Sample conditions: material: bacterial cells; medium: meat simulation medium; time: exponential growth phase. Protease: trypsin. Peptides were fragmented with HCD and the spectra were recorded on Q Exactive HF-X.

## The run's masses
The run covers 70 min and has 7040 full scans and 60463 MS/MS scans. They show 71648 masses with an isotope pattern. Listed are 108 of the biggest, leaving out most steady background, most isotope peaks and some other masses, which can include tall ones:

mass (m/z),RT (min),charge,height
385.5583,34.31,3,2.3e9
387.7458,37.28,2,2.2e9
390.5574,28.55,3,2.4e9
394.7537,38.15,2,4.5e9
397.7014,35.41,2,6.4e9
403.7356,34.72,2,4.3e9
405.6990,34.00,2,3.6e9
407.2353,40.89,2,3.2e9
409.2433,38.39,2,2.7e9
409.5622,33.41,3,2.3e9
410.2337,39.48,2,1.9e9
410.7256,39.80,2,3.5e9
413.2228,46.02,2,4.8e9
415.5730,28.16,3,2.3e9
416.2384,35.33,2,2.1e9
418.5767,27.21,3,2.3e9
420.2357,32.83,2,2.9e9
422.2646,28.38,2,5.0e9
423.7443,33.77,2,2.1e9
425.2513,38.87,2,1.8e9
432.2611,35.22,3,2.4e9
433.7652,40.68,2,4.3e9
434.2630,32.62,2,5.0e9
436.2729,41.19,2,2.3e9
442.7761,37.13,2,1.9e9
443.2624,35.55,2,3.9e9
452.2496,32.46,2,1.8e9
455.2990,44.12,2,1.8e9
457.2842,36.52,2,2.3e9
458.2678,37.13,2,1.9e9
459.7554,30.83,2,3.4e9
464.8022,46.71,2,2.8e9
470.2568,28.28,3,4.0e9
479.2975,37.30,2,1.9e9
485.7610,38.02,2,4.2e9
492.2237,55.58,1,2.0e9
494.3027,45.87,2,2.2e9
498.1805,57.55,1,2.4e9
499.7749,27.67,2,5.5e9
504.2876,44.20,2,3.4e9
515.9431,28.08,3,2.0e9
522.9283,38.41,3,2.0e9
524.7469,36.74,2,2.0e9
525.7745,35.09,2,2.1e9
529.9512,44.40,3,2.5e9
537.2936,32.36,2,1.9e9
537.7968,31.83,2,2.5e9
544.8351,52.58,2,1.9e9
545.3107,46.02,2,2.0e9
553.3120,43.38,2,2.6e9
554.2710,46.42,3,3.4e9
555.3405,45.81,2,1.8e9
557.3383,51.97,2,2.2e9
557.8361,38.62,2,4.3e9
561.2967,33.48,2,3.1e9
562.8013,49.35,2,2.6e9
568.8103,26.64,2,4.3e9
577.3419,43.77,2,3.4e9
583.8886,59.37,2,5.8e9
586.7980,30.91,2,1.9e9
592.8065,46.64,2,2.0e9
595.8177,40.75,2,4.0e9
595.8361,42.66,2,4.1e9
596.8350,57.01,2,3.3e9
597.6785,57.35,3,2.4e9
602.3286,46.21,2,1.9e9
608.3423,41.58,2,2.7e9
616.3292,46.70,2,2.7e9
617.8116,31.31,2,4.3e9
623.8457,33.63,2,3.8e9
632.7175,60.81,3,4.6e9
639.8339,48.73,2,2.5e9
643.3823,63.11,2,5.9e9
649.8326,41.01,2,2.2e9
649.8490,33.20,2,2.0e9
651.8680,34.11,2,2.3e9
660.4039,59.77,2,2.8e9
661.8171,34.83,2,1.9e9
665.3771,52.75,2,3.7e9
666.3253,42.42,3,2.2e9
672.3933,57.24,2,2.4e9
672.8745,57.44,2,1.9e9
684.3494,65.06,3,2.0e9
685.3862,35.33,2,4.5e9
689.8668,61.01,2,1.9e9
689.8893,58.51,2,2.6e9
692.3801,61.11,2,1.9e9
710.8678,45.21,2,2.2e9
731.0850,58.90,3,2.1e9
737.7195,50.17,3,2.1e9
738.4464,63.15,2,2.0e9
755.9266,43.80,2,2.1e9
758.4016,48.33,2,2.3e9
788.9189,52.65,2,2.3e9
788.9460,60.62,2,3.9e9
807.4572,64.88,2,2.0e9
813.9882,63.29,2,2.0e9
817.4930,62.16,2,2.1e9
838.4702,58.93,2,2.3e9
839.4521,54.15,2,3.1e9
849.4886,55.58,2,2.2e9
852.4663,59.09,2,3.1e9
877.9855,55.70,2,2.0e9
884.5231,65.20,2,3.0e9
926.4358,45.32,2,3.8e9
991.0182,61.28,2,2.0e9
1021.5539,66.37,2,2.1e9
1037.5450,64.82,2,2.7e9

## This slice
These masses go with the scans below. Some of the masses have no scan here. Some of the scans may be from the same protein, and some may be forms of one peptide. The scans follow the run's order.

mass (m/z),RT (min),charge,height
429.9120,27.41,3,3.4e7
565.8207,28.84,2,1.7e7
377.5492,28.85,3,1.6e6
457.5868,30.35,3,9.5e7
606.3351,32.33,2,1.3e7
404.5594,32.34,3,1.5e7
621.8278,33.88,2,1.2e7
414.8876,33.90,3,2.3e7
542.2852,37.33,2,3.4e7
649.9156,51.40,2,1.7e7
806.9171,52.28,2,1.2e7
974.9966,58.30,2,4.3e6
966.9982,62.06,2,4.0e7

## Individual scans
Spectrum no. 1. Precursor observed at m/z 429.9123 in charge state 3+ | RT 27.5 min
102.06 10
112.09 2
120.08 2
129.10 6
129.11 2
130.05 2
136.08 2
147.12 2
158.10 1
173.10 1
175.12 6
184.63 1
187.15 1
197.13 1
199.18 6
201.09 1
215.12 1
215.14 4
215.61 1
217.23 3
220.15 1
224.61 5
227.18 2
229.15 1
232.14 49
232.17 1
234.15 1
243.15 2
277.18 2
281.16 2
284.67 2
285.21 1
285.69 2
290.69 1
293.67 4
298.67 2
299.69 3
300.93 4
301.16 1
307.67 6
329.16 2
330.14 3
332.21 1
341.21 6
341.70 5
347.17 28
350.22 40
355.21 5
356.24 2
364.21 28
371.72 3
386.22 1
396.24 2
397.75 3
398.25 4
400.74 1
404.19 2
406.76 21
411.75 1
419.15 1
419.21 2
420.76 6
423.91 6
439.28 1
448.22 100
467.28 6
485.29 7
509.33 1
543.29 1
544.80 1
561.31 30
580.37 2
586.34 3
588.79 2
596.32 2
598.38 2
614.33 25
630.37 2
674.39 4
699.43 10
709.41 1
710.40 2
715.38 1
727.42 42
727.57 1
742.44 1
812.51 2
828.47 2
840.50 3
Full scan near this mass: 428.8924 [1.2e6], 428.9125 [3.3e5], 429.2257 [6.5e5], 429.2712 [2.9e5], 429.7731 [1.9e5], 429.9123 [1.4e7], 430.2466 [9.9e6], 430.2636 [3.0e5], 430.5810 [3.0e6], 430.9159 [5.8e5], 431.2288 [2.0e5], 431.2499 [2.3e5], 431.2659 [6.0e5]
Explained peaks: immonium E (102.06), immonium R-17 (112.09), a1 (129.11), y1-17 (158.10), int. AE-28 (173.10), y1 (175.12), int. IT-28 (187.15), int. IT-18 (197.13), int. LI-28 (199.18), int. AE (201.09), y2-17 (215.12), int. IT (215.14), y4-18^2+ (215.61), y4^2+ (224.61), int. LI (227.18), y2 (232.14), b4-18^2+ (234.15), b4^2+ (243.15), y5^2+ (281.16), b2 (285.21), b5-18^2+ (298.67), b5^2+ (307.67), y3-18 (329.16), y3-17 (330.14), y3 (347.17), b6-18^2+ (355.21), b3 (356.24), b6^2+ (364.21), b7-18^2+ (411.75), b7^2+ (420.76), precursor-18^3+ (423.91), y4 (448.22), b4-18 (467.28), b4 (485.29), y5-18 (543.29), y5 (561.31), a5 (586.34), b5-18 (596.32), b5 (614.33), y6 (674.39), a6 (699.43), b6-18 (709.41), b6 (727.42), a7 (812.51), b7 (840.50)
Rank 1: RKAEELITN(deam)GR
Probability correct: 99%
Runners-up: n/a

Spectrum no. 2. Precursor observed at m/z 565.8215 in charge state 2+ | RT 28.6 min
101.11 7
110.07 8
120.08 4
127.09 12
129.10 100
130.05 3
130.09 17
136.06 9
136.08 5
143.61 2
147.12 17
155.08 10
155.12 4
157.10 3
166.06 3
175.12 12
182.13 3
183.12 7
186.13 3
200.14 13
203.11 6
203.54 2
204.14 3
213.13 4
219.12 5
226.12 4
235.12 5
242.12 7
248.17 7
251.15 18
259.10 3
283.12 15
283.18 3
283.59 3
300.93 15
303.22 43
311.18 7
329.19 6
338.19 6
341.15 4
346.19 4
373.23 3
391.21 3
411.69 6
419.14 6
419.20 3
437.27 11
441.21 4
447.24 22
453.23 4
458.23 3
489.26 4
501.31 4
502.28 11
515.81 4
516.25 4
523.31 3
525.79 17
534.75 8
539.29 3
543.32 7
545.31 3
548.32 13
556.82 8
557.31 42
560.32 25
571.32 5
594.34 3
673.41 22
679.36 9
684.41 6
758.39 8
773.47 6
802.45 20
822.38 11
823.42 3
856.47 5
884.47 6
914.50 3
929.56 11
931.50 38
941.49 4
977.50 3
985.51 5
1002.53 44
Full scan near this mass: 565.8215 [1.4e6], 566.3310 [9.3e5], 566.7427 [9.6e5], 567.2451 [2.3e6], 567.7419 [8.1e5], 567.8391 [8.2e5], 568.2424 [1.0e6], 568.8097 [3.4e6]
Explained peaks: a1 (101.11), y1 (175.12), b2-18 (182.13), b2-17 (183.12), b2 (200.14), b3-18 (311.18), b3 (329.19), y3 (346.19), b4-17 (441.21), y4 (447.24), b4 (458.23), a5 (543.32), precursor-18^2+ (556.82), precursor-17^2+ (557.31), y5 (560.32), b5 (571.32), y6 (673.41), b6 (684.41), y7 (802.45), y8 (931.50), y9-17 (985.51), y9 (1002.53)
Rank 1: KAEELITNGR
Probability correct: 99%
Runners-up: n/a

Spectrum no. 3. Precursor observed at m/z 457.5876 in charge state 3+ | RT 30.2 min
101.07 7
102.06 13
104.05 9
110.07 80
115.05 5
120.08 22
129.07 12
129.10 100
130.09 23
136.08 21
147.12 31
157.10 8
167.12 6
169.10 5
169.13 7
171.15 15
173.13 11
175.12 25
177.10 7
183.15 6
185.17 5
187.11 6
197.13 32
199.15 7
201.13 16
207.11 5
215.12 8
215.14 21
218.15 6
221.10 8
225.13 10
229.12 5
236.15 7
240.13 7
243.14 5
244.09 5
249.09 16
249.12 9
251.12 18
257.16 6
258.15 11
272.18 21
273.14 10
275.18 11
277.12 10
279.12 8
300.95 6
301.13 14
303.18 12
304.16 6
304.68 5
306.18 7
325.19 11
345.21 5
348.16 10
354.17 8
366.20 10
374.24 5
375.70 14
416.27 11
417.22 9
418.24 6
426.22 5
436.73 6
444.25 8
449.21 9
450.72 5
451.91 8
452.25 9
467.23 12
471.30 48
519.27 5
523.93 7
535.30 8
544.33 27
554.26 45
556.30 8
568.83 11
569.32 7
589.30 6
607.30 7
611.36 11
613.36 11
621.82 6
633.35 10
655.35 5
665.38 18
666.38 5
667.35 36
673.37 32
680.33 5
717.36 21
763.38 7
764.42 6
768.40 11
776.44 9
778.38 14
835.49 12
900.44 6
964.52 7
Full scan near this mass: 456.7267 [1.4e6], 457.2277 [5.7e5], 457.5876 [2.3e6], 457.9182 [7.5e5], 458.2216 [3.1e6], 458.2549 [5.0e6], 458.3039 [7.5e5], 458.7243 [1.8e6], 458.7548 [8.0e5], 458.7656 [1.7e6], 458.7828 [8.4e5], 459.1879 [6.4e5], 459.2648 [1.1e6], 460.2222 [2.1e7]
Explained peaks: immonium E (102.06), immonium M (104.05), immonium H (110.07), immonium F (120.08), y1-18 (129.10), y1-17 (130.09), y1 (147.12), y4^2+ (236.15), y2-18 (257.16), y2-17 (258.15), y2 (275.18), y5^2+ (304.68), y3 (374.24), y8^2+ (418.24), b8^2+ (450.72), precursor-17^3+ (451.91), precursor-17^3+ M+1 (452.25), y4 (471.30), y10^2+ (556.30), b5 (607.30), y11^2+ (621.82), y6 (665.38), b7 (763.38), y8 (835.49), b8 (900.44), y9 (964.52)
Rank 1: KMFEAVGHPVQK
Probability correct: 99%
Runners-up: n/a

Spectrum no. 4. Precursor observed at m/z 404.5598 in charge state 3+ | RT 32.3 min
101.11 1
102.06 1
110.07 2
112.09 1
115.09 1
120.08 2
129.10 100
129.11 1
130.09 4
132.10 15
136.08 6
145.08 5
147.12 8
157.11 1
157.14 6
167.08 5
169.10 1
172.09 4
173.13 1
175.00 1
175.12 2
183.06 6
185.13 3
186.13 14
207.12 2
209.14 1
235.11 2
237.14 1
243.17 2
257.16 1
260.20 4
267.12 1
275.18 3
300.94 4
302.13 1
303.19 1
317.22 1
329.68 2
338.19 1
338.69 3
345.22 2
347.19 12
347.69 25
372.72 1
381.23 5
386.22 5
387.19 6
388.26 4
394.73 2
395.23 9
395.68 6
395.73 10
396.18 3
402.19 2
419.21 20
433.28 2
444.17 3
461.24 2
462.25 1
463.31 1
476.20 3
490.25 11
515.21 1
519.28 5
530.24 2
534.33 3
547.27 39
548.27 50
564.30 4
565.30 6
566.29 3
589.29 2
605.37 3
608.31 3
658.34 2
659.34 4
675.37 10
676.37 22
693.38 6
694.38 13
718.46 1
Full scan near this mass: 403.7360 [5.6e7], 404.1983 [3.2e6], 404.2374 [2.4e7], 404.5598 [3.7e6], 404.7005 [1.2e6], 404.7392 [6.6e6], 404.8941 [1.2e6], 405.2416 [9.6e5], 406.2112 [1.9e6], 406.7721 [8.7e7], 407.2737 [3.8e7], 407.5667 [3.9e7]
Explained peaks: immonium K (101.11), y1-18 (129.10), y1-17 (130.09), immonium Y (136.08), y1 (147.12), y6^2+ (303.19), y4 (433.28), y5 (534.33), b5-18 (589.29), y6 (605.37), y7 (718.46)
Rank 1: QMYALATTGKK
Probability correct: 90%
Runners-up: n/a

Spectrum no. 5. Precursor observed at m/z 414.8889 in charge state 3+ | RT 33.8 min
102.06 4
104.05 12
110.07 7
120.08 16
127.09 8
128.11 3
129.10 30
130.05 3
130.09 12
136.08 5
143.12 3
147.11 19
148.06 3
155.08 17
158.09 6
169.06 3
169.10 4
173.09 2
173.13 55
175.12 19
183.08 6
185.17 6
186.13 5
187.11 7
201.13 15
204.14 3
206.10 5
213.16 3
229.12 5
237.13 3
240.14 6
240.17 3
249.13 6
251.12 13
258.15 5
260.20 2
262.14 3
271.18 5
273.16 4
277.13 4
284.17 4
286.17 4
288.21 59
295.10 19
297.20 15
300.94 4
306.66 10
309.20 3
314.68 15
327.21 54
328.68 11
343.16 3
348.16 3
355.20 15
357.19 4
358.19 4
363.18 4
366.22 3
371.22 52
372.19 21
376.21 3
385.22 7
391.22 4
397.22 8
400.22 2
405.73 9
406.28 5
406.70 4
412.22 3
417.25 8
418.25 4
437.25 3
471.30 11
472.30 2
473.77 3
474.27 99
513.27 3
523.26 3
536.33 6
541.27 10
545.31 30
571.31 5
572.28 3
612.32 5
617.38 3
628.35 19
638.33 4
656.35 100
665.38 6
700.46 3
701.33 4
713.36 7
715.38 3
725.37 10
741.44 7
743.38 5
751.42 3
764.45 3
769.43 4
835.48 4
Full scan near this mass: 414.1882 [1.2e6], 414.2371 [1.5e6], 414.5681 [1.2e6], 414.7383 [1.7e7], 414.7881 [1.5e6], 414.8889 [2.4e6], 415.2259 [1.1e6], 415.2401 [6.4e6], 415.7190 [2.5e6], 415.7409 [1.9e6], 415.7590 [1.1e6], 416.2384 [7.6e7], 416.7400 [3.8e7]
Compared with scan 3, this peptide measures about 128.10 Da lighter. Recurring here: that scan's y1, y4, y6 and y8^2+.
Explained peaks: immonium E (102.06), immonium M (104.05), immonium H (110.07), immonium F (120.08), y1-18 (129.10), y1-17 (130.09), y1 (147.11), a2 (251.12), y2-17 (258.15), y8^2+ (418.25), y4 (471.30), y9-18^2+ (473.77), y6 (665.38), y7 (764.45)
Rank 1: MFEAVGHPVQK
Probability correct: 90%
Runners-up: n/a

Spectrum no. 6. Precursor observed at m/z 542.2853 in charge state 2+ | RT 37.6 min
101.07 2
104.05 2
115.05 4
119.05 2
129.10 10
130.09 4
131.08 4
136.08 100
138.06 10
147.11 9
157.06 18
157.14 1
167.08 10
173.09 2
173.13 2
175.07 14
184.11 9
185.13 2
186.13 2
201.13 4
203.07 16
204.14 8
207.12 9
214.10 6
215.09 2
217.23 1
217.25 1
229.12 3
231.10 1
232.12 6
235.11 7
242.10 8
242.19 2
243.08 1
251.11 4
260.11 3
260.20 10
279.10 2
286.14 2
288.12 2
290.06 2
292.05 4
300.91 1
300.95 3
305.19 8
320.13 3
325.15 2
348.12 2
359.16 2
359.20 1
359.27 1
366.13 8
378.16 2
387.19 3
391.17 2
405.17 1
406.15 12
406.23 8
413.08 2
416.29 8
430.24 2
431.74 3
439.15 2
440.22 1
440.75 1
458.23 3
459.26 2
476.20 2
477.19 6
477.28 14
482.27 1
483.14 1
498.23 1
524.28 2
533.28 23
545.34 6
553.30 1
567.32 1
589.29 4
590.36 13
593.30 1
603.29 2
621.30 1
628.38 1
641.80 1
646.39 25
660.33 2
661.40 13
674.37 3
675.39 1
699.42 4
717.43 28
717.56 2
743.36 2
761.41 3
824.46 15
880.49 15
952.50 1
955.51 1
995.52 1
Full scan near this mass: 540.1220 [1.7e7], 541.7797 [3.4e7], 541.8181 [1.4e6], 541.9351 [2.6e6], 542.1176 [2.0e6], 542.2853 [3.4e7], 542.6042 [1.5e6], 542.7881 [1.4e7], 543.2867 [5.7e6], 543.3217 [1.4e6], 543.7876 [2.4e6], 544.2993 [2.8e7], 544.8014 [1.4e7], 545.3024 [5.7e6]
Compared with scan 4, this peptide measures about 128.10 Da lighter. Recurring here: scan 4's y1. Moved by the same mass: that scan's y4 to 305.19 (y3 here), y5 to 406.23 (y4 here), y6 to 477.28 (y5 here), y7 to 590.36 (y6 here).
Explained peaks: a1 (101.07), immonium M (104.05), y1-18 (129.10), y1-17 (130.09), immonium Y (136.08), y1 (147.11), int. AL-28 (157.14), int. AT (173.09), int. AL (185.13), y2-18 (186.13), y2 (204.14), int. YA-28 (207.12), a2 (232.12), int. YA (235.11), b2-18 (242.10), b2-17 (243.08), b2 (260.11), y3 (305.19), b3-18 (405.17), b3-17 (406.15), y4 (406.23), y5-18 (459.26), b4-18 (476.20), b4-17 (477.19), y5 (477.28), precursor-18^2+ (533.28), b5-18 (589.29), y6 (590.36), b6-18 (660.33), y7 (661.40), y8 (824.46), y9 (955.51)
Rank 1: QMYALATTGK
Probability correct: 99%
Runners-up: n/a

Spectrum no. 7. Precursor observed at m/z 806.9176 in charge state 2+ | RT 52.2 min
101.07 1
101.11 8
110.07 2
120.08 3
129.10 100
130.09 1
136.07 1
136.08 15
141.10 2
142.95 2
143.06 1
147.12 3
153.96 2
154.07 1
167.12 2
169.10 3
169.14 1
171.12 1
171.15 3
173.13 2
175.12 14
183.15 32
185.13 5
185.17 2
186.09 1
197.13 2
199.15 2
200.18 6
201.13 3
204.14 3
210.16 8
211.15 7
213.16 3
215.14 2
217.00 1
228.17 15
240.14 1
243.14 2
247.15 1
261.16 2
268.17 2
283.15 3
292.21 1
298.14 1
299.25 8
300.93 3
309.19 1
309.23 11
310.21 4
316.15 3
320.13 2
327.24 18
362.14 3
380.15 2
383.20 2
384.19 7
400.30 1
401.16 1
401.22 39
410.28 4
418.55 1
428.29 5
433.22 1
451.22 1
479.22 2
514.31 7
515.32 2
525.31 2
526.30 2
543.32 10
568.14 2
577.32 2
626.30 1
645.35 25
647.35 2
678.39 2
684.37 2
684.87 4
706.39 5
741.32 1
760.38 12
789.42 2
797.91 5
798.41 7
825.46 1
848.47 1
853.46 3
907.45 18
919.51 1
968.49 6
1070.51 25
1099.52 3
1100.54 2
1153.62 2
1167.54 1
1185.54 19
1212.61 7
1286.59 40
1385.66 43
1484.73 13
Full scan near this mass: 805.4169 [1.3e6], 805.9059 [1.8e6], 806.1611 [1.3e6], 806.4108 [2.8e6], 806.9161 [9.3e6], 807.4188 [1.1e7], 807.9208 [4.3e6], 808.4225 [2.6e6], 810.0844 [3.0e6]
Explained peaks: a1 (101.11), immonium F (120.08), immonium Y (136.08), int. VV-28 (171.15), int. VT-28 (173.13), y1 (175.12), int. VV (199.15), a2 (200.18), int. VT (201.13), b2-18 (210.16), b2-17 (211.15), b2 (228.17), int. VTD-18 (298.14), a3 (299.25), b3-18 (309.23), b3-17 (310.21), int. VTD (316.15), b3 (327.24), int. TDY-18 (362.14), int. TDY (380.15), y3-17 (384.19), a4 (400.30), y3 (401.22), b4-18 (410.28), b4 (428.29), int. VTDY (479.22), y4 (514.31), b5-18 (525.31), b5-17 (526.30), b5 (543.32), y5 (645.35), a6 (678.39), b6 (706.39), y6 (760.38), precursor-18^2+ (797.91), precursor-17^2+ (798.41), a7 (825.46), b7 (853.46), y7 (907.45), b8 (968.49), y8 (1070.51), b9 (1099.52), y9-18 (1167.54), y9 (1185.54), b10 (1212.61), y10 (1286.59), y11 (1385.66), y12 (1484.73)
Rank 1: KVVTDYFDMIPER
Probability correct: 99%
Runners-up: n/a

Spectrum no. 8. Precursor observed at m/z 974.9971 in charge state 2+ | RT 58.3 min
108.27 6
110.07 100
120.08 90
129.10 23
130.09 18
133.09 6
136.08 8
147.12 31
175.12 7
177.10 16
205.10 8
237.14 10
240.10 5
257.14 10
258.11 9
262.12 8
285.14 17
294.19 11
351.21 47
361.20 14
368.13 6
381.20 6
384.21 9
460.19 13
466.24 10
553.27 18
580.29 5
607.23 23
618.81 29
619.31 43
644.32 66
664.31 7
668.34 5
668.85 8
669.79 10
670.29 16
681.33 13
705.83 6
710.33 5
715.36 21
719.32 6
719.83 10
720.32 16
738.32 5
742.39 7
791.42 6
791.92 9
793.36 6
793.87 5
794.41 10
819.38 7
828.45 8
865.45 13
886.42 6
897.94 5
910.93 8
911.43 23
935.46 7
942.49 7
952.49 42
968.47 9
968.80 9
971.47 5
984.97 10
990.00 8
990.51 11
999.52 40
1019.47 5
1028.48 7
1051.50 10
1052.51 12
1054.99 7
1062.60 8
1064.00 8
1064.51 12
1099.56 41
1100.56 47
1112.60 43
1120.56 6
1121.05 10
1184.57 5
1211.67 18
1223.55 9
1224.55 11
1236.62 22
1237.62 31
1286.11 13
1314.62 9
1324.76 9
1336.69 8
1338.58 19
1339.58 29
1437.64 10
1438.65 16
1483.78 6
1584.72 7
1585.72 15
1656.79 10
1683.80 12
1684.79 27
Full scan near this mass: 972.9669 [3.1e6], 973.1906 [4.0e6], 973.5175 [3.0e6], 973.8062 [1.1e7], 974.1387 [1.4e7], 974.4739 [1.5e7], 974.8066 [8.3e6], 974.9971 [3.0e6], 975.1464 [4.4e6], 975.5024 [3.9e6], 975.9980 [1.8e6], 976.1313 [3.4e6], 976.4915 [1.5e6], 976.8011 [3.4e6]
Explained peaks: immonium Y (136.08), y1 (175.12), b2-18 (240.10), b2 (258.11), y2 (361.20), b4-18 (460.19), b5-18 (607.23), y5 (644.32), a6 (710.33), y6 (715.36), b6-18 (720.32), b6 (738.32), b7-18 (819.38), y7 (828.45), y8 (942.49), y9 (999.52), y10 (1112.60), y11 (1211.67), y12 (1324.76)
Rank 1: EQYGM(ox)LVLGNLAPGEWR
Probability correct: 99%
Runners-up: n/a
Probable co-eluting peptide: GFGFIEREDGDDVFVHFSAIQSDGFK [z=3] - y1 (147.12), b2 (205.10), b3 (262.12), y2 (294.19), y3 (351.21), y4 (466.24), y5 (553.27), y6 (681.33), y7 (794.41), y8 (865.45), y9 (952.49), b9 (1051.50), y10 (1099.56), b11 (1223.55), y11 (1236.62), b12 (1338.58), b13 (1437.64), b14 (1584.72)

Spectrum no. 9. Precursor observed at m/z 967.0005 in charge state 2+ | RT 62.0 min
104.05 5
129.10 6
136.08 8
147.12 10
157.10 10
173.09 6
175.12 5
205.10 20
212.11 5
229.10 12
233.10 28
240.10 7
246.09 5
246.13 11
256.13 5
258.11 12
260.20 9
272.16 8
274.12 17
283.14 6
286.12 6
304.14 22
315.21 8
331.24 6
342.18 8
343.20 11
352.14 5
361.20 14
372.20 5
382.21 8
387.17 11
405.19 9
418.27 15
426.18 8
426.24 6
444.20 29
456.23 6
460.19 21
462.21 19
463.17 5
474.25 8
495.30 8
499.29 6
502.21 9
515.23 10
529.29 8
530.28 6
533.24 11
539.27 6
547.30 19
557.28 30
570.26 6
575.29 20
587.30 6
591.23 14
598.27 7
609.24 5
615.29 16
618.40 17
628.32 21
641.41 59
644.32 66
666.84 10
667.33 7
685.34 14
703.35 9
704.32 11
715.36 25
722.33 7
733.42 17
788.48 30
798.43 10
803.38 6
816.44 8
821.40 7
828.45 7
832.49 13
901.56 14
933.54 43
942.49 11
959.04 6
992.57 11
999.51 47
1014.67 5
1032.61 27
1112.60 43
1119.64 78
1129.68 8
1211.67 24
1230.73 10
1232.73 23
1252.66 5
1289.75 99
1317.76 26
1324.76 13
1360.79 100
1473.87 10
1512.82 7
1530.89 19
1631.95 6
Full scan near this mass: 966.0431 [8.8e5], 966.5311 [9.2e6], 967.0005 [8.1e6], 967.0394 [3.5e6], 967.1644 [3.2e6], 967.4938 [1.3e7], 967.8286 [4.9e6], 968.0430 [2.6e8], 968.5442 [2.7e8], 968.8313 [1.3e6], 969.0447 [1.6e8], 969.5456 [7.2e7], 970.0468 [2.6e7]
Compared with scan 8, the neutral mass is about 15.99 Da lighter. The peaks in common include that scan's y5, y6, y7, y8, y9, y10, y11 and y12. Shifted by that mass: scan 8's b6 to 722.33.
Explained peaks: immonium M (104.05), immonium Y (136.08), y1 (175.12), b2-18 (240.10), b2 (258.11), int. YGM (352.14), y2 (361.20), b4-18 (460.19), b5-18 (591.23), b5 (609.24), y5 (644.32), b6-18 (704.32), y6 (715.36), b6 (722.33), b7-18 (803.38), b7 (821.40), y7 (828.45), y8 (942.49), y9 (999.51), y10 (1112.60), y11 (1211.67), y12 (1324.76), y14 (1512.82)
Rank 1: EQYGMLVLGNLAPGEWR
Probability correct: 99%
Runners-up: n/a

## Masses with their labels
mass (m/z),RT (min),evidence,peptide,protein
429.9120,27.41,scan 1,RKAEELITN(deam)GR,rluB
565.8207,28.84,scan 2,KAEELITNGR,rluB
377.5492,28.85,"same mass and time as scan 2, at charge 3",KAEELITNGR,rluB
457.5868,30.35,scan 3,KMFEAVGHPVQK,rluB
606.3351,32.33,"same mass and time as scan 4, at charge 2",QMYALATTGKK,rluB
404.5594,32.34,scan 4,QMYALATTGKK,rluB
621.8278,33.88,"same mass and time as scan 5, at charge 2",MFEAVGHPVQK,rluB
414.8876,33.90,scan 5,MFEAVGHPVQK,rluB
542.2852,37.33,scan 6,QMYALATTGK,rluB
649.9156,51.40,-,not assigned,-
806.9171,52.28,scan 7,KVVTDYFDMIPER,rluB
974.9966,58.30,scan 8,EQYGM(ox)LVLGNLAPGEWR,rluB
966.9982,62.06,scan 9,EQYGMLVLGNLAPGEWR,rluB

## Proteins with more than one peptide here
- Scans 1, 2, 3, 4, 5, 6, 7, 8 and 9: 8 peptides of Pseudouridine synthase (rluB, A0A1D2LJ05). These scans cover residues 17-27, 82-94, 192-203, 207-223 and 232-242 of its 242 residues.